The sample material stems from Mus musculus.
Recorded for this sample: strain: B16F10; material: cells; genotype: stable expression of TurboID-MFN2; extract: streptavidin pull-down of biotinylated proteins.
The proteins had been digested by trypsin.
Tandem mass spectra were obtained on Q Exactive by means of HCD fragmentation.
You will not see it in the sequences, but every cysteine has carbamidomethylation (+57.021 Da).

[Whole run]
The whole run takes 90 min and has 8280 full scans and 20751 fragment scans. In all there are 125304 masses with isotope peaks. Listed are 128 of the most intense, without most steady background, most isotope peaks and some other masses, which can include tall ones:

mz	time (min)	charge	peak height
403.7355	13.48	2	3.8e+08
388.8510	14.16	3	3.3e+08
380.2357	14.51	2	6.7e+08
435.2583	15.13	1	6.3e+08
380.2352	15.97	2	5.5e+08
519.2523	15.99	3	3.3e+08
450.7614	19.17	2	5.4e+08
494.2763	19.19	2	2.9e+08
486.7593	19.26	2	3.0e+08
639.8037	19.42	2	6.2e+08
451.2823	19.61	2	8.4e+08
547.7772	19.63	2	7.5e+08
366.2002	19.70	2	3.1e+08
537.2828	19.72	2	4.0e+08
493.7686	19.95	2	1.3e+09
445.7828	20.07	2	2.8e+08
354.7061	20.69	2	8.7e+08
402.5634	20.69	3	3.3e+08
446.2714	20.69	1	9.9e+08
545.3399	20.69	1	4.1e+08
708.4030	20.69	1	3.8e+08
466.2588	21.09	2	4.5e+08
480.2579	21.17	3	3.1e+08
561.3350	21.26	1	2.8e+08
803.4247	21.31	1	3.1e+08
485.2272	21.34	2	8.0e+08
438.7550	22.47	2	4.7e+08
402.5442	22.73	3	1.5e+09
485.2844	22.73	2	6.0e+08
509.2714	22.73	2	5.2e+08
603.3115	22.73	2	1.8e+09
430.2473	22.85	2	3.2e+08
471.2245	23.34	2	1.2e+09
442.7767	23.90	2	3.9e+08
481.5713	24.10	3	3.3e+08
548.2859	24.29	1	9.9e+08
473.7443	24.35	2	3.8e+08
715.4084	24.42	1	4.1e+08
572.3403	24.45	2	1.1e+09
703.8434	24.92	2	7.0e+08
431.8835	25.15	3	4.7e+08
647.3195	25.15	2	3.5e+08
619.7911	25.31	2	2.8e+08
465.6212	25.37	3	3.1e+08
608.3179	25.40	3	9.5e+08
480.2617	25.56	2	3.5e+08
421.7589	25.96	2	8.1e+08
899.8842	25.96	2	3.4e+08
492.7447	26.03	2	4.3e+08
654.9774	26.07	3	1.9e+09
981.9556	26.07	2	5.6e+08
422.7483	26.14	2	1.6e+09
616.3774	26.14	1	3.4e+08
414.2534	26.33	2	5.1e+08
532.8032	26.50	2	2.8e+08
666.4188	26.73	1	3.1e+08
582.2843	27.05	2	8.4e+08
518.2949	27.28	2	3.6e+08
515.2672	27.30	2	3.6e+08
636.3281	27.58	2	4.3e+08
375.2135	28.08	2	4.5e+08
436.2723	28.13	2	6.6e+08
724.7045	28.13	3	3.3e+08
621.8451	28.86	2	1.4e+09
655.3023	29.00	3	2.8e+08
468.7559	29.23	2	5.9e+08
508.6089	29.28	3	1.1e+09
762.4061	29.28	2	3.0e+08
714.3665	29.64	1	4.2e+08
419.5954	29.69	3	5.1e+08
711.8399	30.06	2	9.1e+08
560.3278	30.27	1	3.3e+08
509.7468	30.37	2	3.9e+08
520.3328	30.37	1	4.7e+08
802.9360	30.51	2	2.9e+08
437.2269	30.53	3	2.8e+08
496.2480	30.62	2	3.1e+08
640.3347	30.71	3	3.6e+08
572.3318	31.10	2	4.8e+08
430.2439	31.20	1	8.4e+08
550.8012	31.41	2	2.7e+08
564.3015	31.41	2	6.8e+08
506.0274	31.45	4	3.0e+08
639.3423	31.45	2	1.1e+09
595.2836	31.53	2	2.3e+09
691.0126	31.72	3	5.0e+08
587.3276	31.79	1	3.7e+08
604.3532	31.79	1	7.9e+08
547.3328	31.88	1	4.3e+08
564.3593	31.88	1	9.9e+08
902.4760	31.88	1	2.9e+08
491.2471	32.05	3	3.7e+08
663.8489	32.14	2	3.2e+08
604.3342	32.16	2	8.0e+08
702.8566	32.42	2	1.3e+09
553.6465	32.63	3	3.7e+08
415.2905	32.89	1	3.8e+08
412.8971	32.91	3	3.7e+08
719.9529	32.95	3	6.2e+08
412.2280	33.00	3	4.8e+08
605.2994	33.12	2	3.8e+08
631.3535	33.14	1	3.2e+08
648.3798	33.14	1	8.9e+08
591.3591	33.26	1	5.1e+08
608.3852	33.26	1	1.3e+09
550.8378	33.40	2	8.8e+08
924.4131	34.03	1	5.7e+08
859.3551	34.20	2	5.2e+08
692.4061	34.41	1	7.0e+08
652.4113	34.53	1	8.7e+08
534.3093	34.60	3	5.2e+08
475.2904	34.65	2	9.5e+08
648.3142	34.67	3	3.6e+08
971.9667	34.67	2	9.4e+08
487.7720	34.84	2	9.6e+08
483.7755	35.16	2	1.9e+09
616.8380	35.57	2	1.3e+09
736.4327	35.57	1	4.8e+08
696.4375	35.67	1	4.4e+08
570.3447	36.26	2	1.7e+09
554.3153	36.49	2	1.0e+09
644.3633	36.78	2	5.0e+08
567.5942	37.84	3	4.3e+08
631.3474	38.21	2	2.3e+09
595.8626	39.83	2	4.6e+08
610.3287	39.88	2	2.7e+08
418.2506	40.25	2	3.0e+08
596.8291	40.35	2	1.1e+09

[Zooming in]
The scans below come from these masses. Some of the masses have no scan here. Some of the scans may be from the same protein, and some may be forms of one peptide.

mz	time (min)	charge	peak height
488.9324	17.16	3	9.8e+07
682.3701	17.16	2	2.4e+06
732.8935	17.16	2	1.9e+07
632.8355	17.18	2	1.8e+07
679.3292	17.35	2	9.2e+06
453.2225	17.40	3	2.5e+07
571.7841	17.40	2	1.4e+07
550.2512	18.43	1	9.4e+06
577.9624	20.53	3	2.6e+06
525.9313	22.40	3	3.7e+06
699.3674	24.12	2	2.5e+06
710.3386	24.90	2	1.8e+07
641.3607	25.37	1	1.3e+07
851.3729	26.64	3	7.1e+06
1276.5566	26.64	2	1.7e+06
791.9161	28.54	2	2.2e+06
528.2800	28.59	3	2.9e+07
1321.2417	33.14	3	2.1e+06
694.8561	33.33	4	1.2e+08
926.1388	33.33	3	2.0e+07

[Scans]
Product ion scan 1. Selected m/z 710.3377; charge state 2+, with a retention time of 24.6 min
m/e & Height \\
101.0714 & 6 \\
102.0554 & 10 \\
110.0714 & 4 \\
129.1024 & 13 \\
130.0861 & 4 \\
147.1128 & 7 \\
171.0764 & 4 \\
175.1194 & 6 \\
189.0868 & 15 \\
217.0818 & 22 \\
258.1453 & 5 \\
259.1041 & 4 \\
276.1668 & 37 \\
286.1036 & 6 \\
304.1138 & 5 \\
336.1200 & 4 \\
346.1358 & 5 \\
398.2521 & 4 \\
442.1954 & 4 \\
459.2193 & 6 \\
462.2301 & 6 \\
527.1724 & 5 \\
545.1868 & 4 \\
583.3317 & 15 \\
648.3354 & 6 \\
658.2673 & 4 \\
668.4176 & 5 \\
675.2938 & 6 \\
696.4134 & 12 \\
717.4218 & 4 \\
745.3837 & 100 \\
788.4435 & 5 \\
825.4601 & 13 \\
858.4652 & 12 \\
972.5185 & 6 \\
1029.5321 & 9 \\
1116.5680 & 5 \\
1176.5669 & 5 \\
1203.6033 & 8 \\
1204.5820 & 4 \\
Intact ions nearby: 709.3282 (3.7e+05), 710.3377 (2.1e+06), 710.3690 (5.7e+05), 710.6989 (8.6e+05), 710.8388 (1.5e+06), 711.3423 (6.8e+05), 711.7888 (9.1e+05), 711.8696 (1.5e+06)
Possible peptides: {"SESSGNLPSVADTR": "99%"}
Protein: A-kinase anchor protein 1, mitochondrial (Akap1, O08715)
Assignments: imm. E = 102.0554 | y1 = 175.1194 | a2 = 189.0868 | b2 = 217.0818 | internal SVA = 258.1453 | internal SGN = 259.1041 | y2 = 276.1668 | b3-H2O = 286.1036 | b3 = 304.1138 | internal SSGN = 346.1358 | y4 = 462.2301 | b6-NH3 = 545.1868 | y6 = 648.3354 | b7-NH3 = 658.2673 | b7 = 675.2938 | y7 = 745.3837 | y8 = 858.4652 | y9 = 972.5185 | y10 = 1029.5321 | y11 = 1116.5680 | y12 = 1203.6033
Probable co-eluting peptide: RLQGQLEQGDDTAAEKLEK [z=3] - y1 = 147.1128 | b3 = 398.2521 | b5 = 583.3317 | b6 = 696.4134 | b7 = 825.4601 | y11 = 1176.5669

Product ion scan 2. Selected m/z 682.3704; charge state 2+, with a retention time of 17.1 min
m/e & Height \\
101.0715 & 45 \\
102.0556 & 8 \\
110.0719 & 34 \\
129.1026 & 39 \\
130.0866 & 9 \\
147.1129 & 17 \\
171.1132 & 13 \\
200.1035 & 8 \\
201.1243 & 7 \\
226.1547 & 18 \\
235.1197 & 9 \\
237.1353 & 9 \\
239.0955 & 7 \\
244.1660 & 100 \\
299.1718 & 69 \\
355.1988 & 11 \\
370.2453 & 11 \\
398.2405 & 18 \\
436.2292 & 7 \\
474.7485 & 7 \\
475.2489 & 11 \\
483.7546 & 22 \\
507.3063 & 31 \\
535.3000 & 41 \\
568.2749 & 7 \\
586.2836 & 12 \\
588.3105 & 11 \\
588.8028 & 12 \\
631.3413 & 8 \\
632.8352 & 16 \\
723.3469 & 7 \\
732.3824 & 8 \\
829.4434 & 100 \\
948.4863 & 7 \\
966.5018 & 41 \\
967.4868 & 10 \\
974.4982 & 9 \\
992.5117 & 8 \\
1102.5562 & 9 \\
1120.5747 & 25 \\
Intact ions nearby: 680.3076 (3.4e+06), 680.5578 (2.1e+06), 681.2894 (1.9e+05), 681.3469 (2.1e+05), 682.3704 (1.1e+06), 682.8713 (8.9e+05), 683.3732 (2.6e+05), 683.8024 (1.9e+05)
Possible peptides: {"VAQVHPTSATQPK": "99%"}
Protein: A-kinase anchor protein 1, mitochondrial (Akap1, O08715)
Assignments: imm. Q = 101.0715 | imm. H = 110.0719 | y1-H2O = 129.1026 | y1-NH3 = 130.0866 | y1 = 147.1129 | b2 = 171.1132 | internal AQ = 200.1035 | y2-H2O = 226.1547 | internal HP = 235.1197 | internal VH = 237.1353 | y2 = 244.1660 | b3 = 299.1718 | y3-NH3 = 355.1988 | a4 = 370.2453 | b4 = 398.2405 | internal AQVH = 436.2292 | y9-H2O++ = 474.7485 | y9++ = 483.7546 | a5 = 507.3063 | b5 = 535.3000 | internal PTSATQ = 586.2836 | y11-H2O++ = 588.3105 | y11-NH3++ = 588.8028 | y6 = 631.3413 | y12++ = 632.8352 | y7 = 732.3824 | y8 = 829.4434 | y9-H2O = 948.4863 | y9 = 966.5018 | b10-H2O = 974.4982 | b10 = 992.5117 | b11-H2O = 1102.5562 | b11 = 1120.5747

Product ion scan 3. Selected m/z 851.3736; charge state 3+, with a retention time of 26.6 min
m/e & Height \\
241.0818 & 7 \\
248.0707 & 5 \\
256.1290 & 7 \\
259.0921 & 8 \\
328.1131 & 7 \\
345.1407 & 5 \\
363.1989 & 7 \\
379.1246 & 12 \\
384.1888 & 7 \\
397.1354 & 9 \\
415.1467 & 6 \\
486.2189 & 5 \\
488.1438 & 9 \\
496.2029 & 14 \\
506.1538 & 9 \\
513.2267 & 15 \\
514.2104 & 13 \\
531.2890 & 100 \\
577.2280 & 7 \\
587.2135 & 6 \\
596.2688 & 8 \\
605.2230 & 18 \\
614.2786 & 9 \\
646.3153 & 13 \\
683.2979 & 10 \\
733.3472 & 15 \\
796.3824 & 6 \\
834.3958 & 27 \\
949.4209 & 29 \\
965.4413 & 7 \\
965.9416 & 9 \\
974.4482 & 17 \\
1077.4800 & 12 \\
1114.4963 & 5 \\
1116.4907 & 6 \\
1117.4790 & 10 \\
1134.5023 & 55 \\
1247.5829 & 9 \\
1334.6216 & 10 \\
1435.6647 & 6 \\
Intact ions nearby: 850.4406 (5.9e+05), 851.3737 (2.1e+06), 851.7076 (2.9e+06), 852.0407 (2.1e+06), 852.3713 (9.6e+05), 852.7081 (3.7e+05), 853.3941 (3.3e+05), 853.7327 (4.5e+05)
Possible peptides: {"EESCVPASQETSLGQDTSDPASTR": "99%"}
Protein: A-kinase anchor protein 1, mitochondrial (Akap1, O08715)
Assignments: b2-H2O = 241.0818 | internal SC = 248.0707 | internal PAS = 256.1290 | b2 = 259.0921 | b3-H2O = 328.1131 | internal SQE = 345.1407 | y3 = 363.1989 | internal PASQ = 384.1888 | b4-H2O = 488.1438 | b4 = 506.1538 | internal PASQE = 513.2267 | y5 = 531.2890 | a5 = 577.2280 | b5-H2O = 587.2135 | b5 = 605.2230 | internal PASQET = 614.2786 | y6 = 646.3153 | y7 = 733.3472 | y8 = 834.3958 | y9 = 949.4209 | y19-H2O++ = 965.4413 | y19-NH3++ = 965.9416 | y19++ = 974.4482 | y10 = 1077.4800 | y11-H2O = 1116.4907 | y11-NH3 = 1117.4790 | y11 = 1134.5023 | y12 = 1247.5829 | y13 = 1334.6216 | y14 = 1435.6647

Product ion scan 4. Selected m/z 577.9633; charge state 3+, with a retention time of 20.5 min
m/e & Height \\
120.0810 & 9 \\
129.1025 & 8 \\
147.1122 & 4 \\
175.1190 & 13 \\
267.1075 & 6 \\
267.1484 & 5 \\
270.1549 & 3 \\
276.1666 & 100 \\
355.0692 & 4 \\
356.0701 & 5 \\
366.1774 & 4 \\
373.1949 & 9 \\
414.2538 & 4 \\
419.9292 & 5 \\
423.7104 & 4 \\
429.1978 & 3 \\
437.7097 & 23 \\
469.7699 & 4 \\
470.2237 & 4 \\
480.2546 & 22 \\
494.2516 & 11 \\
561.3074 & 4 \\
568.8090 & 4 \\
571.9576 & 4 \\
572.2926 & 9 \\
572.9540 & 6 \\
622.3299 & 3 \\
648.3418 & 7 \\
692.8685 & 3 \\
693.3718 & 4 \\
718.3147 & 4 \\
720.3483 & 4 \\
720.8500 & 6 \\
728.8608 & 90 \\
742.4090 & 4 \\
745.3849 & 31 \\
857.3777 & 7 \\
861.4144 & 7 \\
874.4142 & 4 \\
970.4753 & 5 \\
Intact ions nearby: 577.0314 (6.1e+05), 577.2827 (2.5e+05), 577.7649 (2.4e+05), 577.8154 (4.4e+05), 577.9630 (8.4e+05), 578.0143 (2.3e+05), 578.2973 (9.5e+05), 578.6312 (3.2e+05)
Compared with scan 1, this peptide measures about 312.21 Da heavier. Recurring here: scan 1's y1, y2 and y7.
Possible peptides: {"RRSESSGNLPSVADTR": "90%"}
Protein: A-kinase anchor protein 1, mitochondrial (Akap1, O08715)
Assignments: y1 = 175.1190 | y2 = 276.1666 | y7++ = 373.1949 | b8-NH3++ = 429.1978 | b8++ = 437.7097 | internal PSVAD = 470.2237 | b9++ = 494.2516 | prec-H2O+++ = 571.9576 | prec-NH3+++ = 572.2926 | b14-NH3++ = 720.3483 | b14++ = 728.8608 | y7 = 745.3849 | b8 = 874.4142 | b9-NH3 = 970.4753

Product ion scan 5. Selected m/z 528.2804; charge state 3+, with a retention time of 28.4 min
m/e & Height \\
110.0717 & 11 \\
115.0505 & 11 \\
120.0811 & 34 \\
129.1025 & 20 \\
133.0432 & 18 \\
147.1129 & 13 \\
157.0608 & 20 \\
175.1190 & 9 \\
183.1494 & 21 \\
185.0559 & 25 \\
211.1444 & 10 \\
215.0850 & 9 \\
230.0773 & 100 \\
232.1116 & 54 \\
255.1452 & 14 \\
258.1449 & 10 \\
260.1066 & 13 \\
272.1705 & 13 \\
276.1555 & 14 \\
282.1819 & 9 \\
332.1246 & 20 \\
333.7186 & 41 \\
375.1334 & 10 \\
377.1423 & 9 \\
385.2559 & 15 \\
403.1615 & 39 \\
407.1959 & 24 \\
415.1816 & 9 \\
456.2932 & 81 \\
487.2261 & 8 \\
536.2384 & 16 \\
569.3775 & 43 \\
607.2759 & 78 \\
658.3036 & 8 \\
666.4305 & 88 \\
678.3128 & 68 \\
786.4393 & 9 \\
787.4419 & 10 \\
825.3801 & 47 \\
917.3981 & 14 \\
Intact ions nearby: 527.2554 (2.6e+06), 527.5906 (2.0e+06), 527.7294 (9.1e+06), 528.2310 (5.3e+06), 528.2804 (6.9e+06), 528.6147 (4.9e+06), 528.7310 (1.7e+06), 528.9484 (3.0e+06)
Possible peptides: {"CVDKPSTEPLALPR": "99%"}
Protein: A-kinase anchor protein 1, mitochondrial (Akap1, O08715)
Assignments: a1 = 133.0432 | y1 = 175.1190 | a2 = 232.1116 | y2-NH3 = 255.1452 | b2 = 260.1066 | y2 = 272.1705 | internal PLA = 282.1819 | y6++ = 333.7186 | b3 = 375.1334 | y3 = 385.2559 | internal PSTE = 415.1816 | y4 = 456.2932 | y5 = 569.3775 | y6 = 666.4305 | b8 = 917.3981

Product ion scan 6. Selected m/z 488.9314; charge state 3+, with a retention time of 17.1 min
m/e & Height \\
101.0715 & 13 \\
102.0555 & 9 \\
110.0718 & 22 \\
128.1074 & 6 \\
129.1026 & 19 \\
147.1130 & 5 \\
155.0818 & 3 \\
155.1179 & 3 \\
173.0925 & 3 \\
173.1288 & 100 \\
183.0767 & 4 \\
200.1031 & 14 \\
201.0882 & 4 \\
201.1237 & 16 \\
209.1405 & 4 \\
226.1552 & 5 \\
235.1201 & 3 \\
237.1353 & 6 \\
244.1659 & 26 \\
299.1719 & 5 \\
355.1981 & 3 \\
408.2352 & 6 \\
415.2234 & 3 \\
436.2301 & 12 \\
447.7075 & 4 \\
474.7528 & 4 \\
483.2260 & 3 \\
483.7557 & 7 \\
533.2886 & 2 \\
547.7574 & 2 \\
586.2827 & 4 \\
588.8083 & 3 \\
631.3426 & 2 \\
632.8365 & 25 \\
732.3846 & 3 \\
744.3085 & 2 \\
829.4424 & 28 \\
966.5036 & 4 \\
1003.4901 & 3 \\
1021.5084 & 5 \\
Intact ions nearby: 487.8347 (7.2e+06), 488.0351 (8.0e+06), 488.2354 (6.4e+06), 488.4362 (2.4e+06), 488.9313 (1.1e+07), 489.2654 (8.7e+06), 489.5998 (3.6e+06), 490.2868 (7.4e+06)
Compared with scan 2, the neutral mass is about 101.05 Da heavier. The two peak together, so the shorter may have broken off the longer in the ion source. Recurring here: that scan's y1, y2, y6, y7, y8, y9, y9++ and y12++.
Possible peptides: {"TVAQVHPTSATQPK": "99%"}
Protein: A-kinase anchor protein 1, mitochondrial (Akap1, O08715)
Assignments: imm. Q = 101.0715 | imm. H = 110.0718 | y1-H2O = 129.1026 | y1 = 147.1130 | internal AT-H2O = 155.0818 | internal AT = 173.0925 | a2 = 173.1288 | internal AQ = 200.1031 | b2 = 201.1237 | internal VH-CO = 209.1405 | y2-H2O = 226.1552 | internal HP = 235.1201 | internal VH = 237.1353 | y2 = 244.1659 | internal VAQ = 299.1719 | y3-NH3 = 355.1981 | y8++ = 415.2234 | internal AQVH = 436.2301 | y9-H2O++ = 474.7528 | y9++ = 483.7557 | y10++ = 533.2886 | internal PTSATQ = 586.2827 | y11-NH3++ = 588.8083 | y6 = 631.3426 | y12++ = 632.8365 | y7 = 732.3846 | y8 = 829.4424 | y9 = 966.5036

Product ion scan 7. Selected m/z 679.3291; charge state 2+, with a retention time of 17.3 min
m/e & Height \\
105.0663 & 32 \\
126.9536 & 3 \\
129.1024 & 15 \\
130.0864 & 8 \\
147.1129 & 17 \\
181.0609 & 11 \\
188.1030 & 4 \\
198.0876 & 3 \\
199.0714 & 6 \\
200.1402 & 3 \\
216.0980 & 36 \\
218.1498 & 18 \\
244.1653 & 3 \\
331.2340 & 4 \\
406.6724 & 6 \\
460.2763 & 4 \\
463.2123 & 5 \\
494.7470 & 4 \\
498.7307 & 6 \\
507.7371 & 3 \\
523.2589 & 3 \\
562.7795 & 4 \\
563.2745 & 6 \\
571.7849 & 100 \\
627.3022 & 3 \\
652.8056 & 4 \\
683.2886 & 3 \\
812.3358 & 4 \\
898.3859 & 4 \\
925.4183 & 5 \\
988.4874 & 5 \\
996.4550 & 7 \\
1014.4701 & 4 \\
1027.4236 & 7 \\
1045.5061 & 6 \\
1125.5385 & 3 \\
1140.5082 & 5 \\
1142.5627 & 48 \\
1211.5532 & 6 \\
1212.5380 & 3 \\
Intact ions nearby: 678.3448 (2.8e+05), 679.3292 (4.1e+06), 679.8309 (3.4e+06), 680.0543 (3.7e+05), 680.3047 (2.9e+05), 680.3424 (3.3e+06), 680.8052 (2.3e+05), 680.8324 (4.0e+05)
Possible peptides: {"SQPGPCRDEIAK": "99%"}
Protein: A-kinase anchor protein 1, mitochondrial (Akap1, O08715)
Assignments: y1-H2O = 129.1024 | y1-NH3 = 130.0864 | y1 = 147.1129 | a2 = 188.1030 | b2-H2O = 198.0876 | b2-NH3 = 199.0714 | y2-H2O = 200.1402 | b2 = 216.0980 | y2 = 218.1498 | y3 = 331.2340 | y4 = 460.2763 | y8++ = 494.7470 | y9++ = 523.2589 | y10-H2O++ = 562.7795 | y10-NH3++ = 563.2745 | y10++ = 571.7849 | y11-NH3++ = 627.3022 | internal PGPCRD = 683.2886 | b8 = 898.3859 | y8 = 988.4874 | b9 = 1027.4236 | y9 = 1045.5061 | y10-NH3 = 1125.5385 | b10 = 1140.5082 | y10 = 1142.5627 | b11 = 1211.5532

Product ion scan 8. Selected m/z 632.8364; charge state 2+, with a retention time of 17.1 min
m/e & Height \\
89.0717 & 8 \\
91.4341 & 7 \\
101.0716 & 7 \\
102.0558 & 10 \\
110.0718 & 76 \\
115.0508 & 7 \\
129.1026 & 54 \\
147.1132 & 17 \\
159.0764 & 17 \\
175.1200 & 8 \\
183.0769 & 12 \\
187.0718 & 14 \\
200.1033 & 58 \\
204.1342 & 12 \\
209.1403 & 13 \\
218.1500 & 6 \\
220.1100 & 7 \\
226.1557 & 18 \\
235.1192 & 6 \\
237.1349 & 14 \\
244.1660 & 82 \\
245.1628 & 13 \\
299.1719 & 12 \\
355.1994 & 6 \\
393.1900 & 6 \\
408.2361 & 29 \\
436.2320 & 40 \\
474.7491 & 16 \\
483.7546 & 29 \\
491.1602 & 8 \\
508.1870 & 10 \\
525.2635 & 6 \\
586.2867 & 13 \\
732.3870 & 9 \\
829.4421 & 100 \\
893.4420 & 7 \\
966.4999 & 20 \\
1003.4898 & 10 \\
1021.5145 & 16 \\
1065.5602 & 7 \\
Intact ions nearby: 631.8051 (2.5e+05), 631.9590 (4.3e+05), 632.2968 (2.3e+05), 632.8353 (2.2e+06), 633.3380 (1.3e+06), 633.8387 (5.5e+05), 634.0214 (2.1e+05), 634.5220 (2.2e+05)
Compared with scan 2, the neutral mass is about 99.07 Da lighter. The two peak together, so the shorter may have broken off the longer in the ion source. The peaks in common include scan 2's y1, y2, y7, y8, y9 and y9++. Shifted by that mass: scan 2's b3 to 200.1033 (b2 here), b4 to 299.1719 (b3 here), b5 to 436.2320 (b4 here), b10 to 893.4420 (b9 here), b11 to 1021.5145 (b10 here).
Possible peptides: {"AQVHPTSATQPK": "99%"}
Protein: A-kinase anchor protein 1, mitochondrial (Akap1, O08715)
Assignments: imm. Q = 101.0716 | imm. H = 110.0718 | y1-H2O = 129.1026 | y1 = 147.1132 | internal SA = 159.0764 | b2-NH3 = 183.0769 | b2 = 200.1033 | internal VH-CO = 209.1403 | y2-H2O = 226.1557 | internal HP = 235.1192 | internal VH = 237.1349 | y2 = 244.1660 | b3 = 299.1719 | y3-NH3 = 355.1994 | a4 = 408.2361 | b4 = 436.2320 | y9-H2O++ = 474.7491 | y9++ = 483.7546 | internal PTSATQ = 586.2867 | y7 = 732.3870 | y8 = 829.4421 | b9 = 893.4420 | y9 = 966.4999 | b10-H2O = 1003.4898 | b10 = 1021.5145 | y10 = 1065.5602

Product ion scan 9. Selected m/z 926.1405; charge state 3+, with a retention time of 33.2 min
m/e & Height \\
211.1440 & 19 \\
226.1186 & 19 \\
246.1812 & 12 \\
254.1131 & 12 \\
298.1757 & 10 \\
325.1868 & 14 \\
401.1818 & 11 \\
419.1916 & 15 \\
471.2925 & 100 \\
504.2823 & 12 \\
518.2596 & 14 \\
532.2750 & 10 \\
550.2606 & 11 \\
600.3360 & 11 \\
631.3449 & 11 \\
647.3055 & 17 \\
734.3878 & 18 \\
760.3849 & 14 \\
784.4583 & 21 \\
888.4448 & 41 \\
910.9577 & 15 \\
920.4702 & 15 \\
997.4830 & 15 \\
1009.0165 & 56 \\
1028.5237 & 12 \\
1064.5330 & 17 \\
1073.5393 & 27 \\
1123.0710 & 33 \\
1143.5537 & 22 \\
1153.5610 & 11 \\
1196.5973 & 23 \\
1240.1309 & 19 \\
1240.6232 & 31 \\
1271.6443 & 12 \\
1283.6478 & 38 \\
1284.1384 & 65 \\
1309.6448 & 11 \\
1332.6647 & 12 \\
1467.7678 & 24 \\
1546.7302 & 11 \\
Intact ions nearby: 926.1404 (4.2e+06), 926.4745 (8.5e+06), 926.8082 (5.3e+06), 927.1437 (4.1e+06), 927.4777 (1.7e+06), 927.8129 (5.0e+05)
Possible peptides: {"LPSSFVEPVHSEPVKDEDALEPQVK": "99%"}
Protein: A-kinase anchor protein 1, mitochondrial (Akap1, O08715)
Assignments: b2 = 211.1440 | internal PQ = 226.1186 | y2 = 246.1812 | b3 = 298.1757 | internal PQV = 325.1868 | internal PSSF = 419.1916 | y4 = 471.2925 | a5 = 504.2823 | internal PSSFV = 518.2596 | b5 = 532.2750 | internal PVHSE = 550.2606 | y5 = 600.3360 | b6 = 631.3449 | internal PSSFVE = 647.3055 | y13++ = 734.3878 | b7 = 760.3849 | y7 = 784.4583 | y24+++ = 888.4448 | y16++ = 910.9577 | prec-NH3+++ = 920.4702 | y18++ = 1009.0165 | y9 = 1028.5237 | y19-H2O++ = 1064.5330 | y19++ = 1073.5393 | y20++ = 1123.0710 | y10 = 1143.5537 | b21++ = 1153.5610 | y21++ = 1196.5973 | y22++ = 1240.1309 | y22++ isotope = 1240.6232 | y11 = 1271.6443 | y23++ = 1283.6478 | y23++ isotope = 1284.1384 | b12 = 1309.6448 | y13 = 1467.7678

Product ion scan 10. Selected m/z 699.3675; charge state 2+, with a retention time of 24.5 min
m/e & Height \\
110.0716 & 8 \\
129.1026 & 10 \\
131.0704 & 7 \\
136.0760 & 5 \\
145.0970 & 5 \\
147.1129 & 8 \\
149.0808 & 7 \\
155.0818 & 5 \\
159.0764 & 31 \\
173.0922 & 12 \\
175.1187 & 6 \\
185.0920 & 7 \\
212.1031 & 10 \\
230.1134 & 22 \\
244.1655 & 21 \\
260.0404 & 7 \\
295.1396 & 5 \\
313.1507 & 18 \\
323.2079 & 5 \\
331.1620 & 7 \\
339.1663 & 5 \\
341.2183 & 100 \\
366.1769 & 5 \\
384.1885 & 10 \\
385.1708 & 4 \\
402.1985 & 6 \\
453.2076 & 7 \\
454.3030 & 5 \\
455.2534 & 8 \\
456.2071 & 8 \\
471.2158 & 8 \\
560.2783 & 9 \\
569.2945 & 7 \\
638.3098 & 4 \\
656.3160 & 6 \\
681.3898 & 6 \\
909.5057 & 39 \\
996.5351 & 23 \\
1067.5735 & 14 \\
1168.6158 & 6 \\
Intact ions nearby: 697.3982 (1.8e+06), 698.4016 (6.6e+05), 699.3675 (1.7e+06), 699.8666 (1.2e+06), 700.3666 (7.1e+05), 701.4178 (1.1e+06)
Possible peptides: {"TGATASPSAEALPPK": "99%"}
Protein: A-kinase anchor protein 1, mitochondrial (Akap1, O08715)
Assignments: y1-H2O = 129.1026 | internal AT-CO = 145.0970 | y1 = 147.1129 | internal AT-H2O = 155.0818 | b2 = 159.0764 | internal AT = 173.0922 | internal SP = 185.0920 | b3-H2O = 212.1031 | b3 = 230.1134 | y2 = 244.1655 | b4-H2O = 313.1507 | y3-H2O = 323.2079 | b4 = 331.1620 | y3 = 341.2183 | b5-H2O = 384.1885 | internal PSAE = 385.1708 | b5 = 402.1985 | y4 = 454.3030 | y9++ = 455.2534 | internal PSAEA = 456.2071 | b6-H2O = 471.2158 | internal PSAEAL = 569.2945 | y9 = 909.5057 | y10 = 996.5351 | y11 = 1067.5735 | y12 = 1168.6158

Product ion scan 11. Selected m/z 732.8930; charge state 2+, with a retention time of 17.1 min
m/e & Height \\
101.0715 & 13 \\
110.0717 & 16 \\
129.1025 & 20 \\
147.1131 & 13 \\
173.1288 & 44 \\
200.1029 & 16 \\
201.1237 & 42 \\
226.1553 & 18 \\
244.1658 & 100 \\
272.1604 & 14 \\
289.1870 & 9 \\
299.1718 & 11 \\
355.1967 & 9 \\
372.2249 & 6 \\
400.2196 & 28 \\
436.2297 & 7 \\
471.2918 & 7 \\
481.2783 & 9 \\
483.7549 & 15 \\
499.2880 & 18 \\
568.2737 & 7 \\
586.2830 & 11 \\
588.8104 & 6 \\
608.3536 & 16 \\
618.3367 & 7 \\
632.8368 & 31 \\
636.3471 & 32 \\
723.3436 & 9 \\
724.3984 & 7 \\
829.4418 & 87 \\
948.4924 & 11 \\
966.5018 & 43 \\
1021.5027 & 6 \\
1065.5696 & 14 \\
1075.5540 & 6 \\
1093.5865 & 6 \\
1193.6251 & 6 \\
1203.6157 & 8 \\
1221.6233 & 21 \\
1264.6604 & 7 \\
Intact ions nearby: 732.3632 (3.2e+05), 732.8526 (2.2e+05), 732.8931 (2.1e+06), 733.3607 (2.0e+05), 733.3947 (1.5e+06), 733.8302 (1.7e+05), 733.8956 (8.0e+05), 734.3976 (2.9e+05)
The same neutral mass as scan 6, at another charge and at about the same time. Shared peaks include that scan's b2, y1, y2, y8, y9, y9++ and y12++.
Possible peptides: {"TVAQVHPTSATQPK": "99%"}
Protein: A-kinase anchor protein 1, mitochondrial (Akap1, O08715)
Assignments: imm. Q = 101.0715 | imm. H = 110.0717 | y1-H2O = 129.1025 | y1 = 147.1131 | a2 = 173.1288 | internal AQ = 200.1029 | b2 = 201.1237 | y2-H2O = 226.1553 | y2 = 244.1658 | b3 = 272.1604 | internal VAQ = 299.1718 | y3-NH3 = 355.1967 | y3 = 372.2249 | b4 = 400.2196 | internal AQVH = 436.2297 | a5 = 471.2918 | b5-H2O = 481.2783 | y9++ = 483.7549 | b5 = 499.2880 | internal PTSATQ = 586.2830 | y11-NH3++ = 588.8104 | a6 = 608.3536 | b6-H2O = 618.3367 | y12++ = 632.8368 | b6 = 636.3471 | y8 = 829.4418 | y9-H2O = 948.4924 | y9 = 966.5018 | y10 = 1065.5696 | b11-H2O = 1075.5540 | y11 = 1193.6251 | b12-H2O = 1203.6157 | b12 = 1221.6233 | y12 = 1264.6604

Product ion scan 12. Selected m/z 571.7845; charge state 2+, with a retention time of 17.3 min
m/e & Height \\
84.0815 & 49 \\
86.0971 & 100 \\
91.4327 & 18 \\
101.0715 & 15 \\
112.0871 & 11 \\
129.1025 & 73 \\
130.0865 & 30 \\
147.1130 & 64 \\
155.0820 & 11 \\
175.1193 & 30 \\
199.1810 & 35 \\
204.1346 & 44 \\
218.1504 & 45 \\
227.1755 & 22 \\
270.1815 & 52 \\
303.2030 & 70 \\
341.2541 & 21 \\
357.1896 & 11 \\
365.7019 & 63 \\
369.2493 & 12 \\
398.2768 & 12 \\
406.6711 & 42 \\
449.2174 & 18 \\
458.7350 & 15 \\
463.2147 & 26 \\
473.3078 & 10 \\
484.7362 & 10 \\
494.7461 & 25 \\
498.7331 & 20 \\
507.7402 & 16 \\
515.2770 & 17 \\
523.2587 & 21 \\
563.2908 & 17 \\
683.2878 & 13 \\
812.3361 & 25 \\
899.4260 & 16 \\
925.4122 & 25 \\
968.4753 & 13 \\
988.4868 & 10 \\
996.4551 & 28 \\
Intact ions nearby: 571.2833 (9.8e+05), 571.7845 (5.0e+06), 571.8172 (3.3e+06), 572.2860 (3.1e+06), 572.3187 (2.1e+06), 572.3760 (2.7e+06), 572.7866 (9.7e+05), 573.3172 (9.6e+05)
Compared with scan 7, the neutral mass is about 215.09 Da lighter. The peaks in common include scan 7's y1, y2, y8, y8++ and y9++. Moved by the same mass: that scan's b8 to 683.2878 (b6 here), b9 to 812.3361 (b7 here), b10 to 925.4122 (b8 here), b11 to 996.4551 (b9 here).
Possible peptides: {"PGPCRDEIAK": "99%"}
Protein: A-kinase anchor protein 1, mitochondrial (Akap1, O08715)
Assignments: imm. K-NH3 = 84.0815 | imm. L/I = 86.0971 | imm. R-NH3 = 112.0871 | y1-H2O = 129.1025 | y1-NH3 = 130.0865 | y1 = 147.1130 | b2 = 155.0820 | y2 = 218.1504 | b7++ = 406.6711 | b8++ = 463.2147 | y8++ = 494.7461 | b9++ = 498.7331 | y9++ = 523.2587 | b6 = 683.2878 | b7 = 812.3361 | b8 = 925.4122 | y8 = 988.4868 | b9 = 996.4551

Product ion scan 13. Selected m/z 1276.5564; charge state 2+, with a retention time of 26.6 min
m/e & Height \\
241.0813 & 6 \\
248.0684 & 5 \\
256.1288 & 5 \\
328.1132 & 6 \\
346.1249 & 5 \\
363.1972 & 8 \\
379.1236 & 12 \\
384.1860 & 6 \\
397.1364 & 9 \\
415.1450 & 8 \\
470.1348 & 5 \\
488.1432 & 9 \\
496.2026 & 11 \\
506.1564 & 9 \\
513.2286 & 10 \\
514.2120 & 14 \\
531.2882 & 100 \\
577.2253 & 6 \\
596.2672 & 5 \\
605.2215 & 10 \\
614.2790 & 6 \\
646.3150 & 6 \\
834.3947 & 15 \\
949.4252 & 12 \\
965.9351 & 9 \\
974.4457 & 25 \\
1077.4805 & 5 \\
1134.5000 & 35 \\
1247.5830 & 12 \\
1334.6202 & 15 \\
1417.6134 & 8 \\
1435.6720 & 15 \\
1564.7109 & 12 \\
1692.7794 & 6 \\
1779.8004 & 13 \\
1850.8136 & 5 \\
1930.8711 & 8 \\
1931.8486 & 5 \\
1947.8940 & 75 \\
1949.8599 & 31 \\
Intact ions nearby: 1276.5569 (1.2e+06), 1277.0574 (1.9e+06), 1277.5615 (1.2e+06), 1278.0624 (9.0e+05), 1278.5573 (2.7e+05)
Same neutral mass as scan 3, at another charge and at about the same time. Shared peaks include scan 3's y8, y9, y10, y11, y12, y13, y14 and y19++.
Possible peptides: {"EESCVPASQETSLGQDTSDPASTR": "99%"}
Protein: A-kinase anchor protein 1, mitochondrial (Akap1, O08715)
Assignments: b2-H2O = 241.0813 | internal SC = 248.0684 | internal PAS = 256.1288 | b3-H2O = 328.1132 | b3 = 346.1249 | y3 = 363.1972 | internal PASQ = 384.1860 | b4-H2O = 488.1432 | b4 = 506.1564 | internal PASQE = 513.2286 | y5 = 531.2882 | a5 = 577.2253 | b5 = 605.2215 | internal PASQET = 614.2790 | y6 = 646.3150 | y8 = 834.3947 | y9 = 949.4252 | y19-NH3++ = 965.9351 | y19++ = 974.4457 | y10 = 1077.4805 | y11 = 1134.5000 | y12 = 1247.5830 | y13 = 1334.6202 | y14 = 1435.6720 | y15 = 1564.7109 | y16 = 1692.7794 | y17 = 1779.8004 | y18 = 1850.8136 | y19-NH3 = 1930.8711 | y19 = 1947.8940

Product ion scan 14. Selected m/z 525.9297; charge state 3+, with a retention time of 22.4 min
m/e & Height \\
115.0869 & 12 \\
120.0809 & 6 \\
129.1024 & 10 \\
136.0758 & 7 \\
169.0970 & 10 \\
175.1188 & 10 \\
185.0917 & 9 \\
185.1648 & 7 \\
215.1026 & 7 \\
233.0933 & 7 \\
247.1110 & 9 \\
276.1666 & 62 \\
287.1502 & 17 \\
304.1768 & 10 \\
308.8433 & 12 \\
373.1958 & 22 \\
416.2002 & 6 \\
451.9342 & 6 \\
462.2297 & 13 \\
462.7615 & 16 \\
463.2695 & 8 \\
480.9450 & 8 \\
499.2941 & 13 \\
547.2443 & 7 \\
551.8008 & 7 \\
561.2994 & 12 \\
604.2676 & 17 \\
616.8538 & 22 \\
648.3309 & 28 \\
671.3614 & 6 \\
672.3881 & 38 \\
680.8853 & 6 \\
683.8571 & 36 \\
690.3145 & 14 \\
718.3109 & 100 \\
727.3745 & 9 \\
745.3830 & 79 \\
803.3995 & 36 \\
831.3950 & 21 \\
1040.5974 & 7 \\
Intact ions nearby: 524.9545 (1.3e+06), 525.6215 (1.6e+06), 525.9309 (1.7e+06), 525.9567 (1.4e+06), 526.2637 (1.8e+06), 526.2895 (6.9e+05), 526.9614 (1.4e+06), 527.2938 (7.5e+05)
Compared with scan 4, the neutral mass is about 156.10 Da lighter. Recurring here: scan 4's y1, y2, y7 and y7++. Shifted by that mass, divided by the ion's charge: scan 4's b8 to 718.3109 (b7 here), b9++ to 416.2002 (b8++ here).
Possible peptides: {"RSESSGNLPSVADTR": "99%"}
Protein: A-kinase anchor protein 1, mitochondrial (Akap1, O08715)
Assignments: y1 = 175.1188 | internal PS = 185.0917 | y2 = 276.1666 | y7++ = 373.1958 | b8++ = 416.2002 | y4 = 462.2297 | b5 = 547.2443 | y5 = 561.2994 | b6 = 604.2676 | y6 = 648.3309 | a7 = 690.3145 | b7 = 718.3109 | y7-H2O = 727.3745 | y7 = 745.3830 | a8 = 803.3995 | b8 = 831.3950

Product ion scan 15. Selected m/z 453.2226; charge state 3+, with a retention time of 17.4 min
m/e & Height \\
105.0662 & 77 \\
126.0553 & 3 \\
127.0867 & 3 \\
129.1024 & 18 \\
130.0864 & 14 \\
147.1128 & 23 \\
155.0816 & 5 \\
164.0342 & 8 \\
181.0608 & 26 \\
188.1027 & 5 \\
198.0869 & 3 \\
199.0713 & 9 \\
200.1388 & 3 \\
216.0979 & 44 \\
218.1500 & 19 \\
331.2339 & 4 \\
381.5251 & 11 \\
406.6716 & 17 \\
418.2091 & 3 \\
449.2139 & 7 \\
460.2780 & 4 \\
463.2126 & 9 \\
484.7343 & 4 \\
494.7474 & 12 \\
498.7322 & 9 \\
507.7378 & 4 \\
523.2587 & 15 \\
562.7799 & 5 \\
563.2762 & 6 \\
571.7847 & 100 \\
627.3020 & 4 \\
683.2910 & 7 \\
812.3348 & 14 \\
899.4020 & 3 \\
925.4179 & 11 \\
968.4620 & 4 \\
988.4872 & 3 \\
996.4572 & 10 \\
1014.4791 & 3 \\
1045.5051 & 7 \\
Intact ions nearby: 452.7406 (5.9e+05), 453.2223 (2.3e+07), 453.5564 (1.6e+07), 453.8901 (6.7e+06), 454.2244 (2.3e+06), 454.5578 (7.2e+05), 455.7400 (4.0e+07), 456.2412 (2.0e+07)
Same neutral mass as scan 7, in a different charge state and at about the same time. The peaks in common include that scan's y2, y3, y4, y8, y8++, y9, y9++ and y10++.
Possible peptides: {"SQPGPCRDEIAK": "99%"}
Protein: A-kinase anchor protein 1, mitochondrial (Akap1, O08715)
Assignments: internal PG-CO = 127.0867 | y1-H2O = 129.1024 | y1-NH3 = 130.0864 | y1 = 147.1128 | internal PG = 155.0816 | a2 = 188.1027 | b2-H2O = 198.0869 | b2-NH3 = 199.0713 | y2-H2O = 200.1388 | b2 = 216.0979 | y2 = 218.1500 | y3 = 331.2339 | y10+++ = 381.5251 | b5-H2O = 449.2139 | y4 = 460.2780 | y8++ = 494.7474 | y9++ = 523.2587 | y10-H2O++ = 562.7799 | y10-NH3++ = 563.2762 | y10++ = 571.7847 | y11-NH3++ = 627.3020 | internal PGPCRD = 683.2910 | y8 = 988.4872 | y9 = 1045.5051

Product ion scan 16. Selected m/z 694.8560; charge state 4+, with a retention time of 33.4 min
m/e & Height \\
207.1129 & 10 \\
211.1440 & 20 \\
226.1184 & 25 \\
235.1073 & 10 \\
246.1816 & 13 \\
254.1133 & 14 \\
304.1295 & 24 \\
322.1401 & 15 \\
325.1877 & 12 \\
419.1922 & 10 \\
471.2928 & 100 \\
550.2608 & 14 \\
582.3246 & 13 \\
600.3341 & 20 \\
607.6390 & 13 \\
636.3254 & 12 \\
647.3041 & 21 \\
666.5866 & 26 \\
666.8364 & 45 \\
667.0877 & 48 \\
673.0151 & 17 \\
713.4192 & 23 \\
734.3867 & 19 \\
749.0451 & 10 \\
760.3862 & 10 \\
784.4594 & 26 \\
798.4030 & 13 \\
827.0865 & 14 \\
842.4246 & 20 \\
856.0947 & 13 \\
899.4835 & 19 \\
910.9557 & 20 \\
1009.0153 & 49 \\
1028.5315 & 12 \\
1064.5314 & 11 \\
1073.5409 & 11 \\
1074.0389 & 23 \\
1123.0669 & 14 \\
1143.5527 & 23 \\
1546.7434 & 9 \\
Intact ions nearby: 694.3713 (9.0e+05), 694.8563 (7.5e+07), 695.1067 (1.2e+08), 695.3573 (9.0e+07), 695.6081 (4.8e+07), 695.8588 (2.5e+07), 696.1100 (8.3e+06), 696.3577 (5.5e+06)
The same neutral mass as scan 9, at another charge and at about the same time. Shared peaks include scan 9's y7, y9, y10, y13++, y16++, y18++, y19++ and y20++.
Possible peptides: {"LPSSFVEPVHSEPVKDEDALEPQVK": "99%"}
Protein: A-kinase anchor protein 1, mitochondrial (Akap1, O08715)
Assignments: internal SF-CO = 207.1129 | b2 = 211.1440 | internal PQ = 226.1184 | internal SF = 235.1073 | y2 = 246.1816 | internal SSF-H2O = 304.1295 | internal SSF = 322.1401 | internal PQV = 325.1877 | internal PSSF = 419.1922 | y4 = 471.2928 | internal PVHSE = 550.2608 | y5-H2O = 582.3246 | y5 = 600.3341 | y16+++ = 607.6390 | y11++ = 636.3254 | internal PSSFVE = 647.3041 | y24++++ = 666.5866 | y24++++ isotope = 666.8364 | y24++++ 2nd isotope = 667.0877 | y18+++ = 673.0151 | y6 = 713.4192 | y13++ = 734.3867 | y20+++ = 749.0451 | b7 = 760.3862 | y7 = 784.4594 | y22+++ = 827.0865 | y15++ = 842.4246 | y23+++ = 856.0947 | y8 = 899.4835 | y16++ = 910.9557 | y18++ = 1009.0153 | y9 = 1028.5315 | y19-H2O++ = 1064.5314 | y19++ = 1073.5409 | y19++ isotope = 1074.0389 | y20++ = 1123.0669 | y10 = 1143.5527

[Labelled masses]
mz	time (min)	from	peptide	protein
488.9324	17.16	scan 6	TVAQVHPTSATQPK	Akap1
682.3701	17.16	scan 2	VAQVHPTSATQPK	Akap1
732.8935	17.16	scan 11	TVAQVHPTSATQPK	Akap1
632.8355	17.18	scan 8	AQVHPTSATQPK	Akap1
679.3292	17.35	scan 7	SQPGPCRDEIAK	Akap1
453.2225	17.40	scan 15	SQPGPCRDEIAK	Akap1
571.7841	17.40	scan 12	PGPCRDEIAK	Akap1
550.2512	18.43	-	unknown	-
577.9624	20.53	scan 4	RRSESSGNLPSVADTR	Akap1
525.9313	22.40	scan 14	RSESSGNLPSVADTR	Akap1
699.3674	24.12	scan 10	TGATASPSAEALPPK	Akap1
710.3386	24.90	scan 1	SESSGNLPSVADTR	Akap1
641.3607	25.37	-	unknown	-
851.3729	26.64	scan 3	EESCVPASQETSLGQDTSDPASTR	Akap1
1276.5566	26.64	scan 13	EESCVPASQETSLGQDTSDPASTR	Akap1
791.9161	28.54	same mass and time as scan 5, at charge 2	CVDKPSTEPLALPR	Akap1
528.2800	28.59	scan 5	CVDKPSTEPLALPR	Akap1
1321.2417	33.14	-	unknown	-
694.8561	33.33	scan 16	LPSSFVEPVHSEPVKDEDALEPQVK	Akap1
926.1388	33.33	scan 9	LPSSFVEPVHSEPVKDEDALEPQVK	Akap1

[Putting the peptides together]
- Scans 1, 2, 3, 4, 5, 6, 7, 8, 9, 10, 11, 12, 13, 14, 15 and 16: 12 peptides of A-kinase anchor protein 1, mitochondrial (Akap1, O08715). These scans cover residues 80-93, 99-126, 256-280, 333-346 and 349-387 of its 857 residues.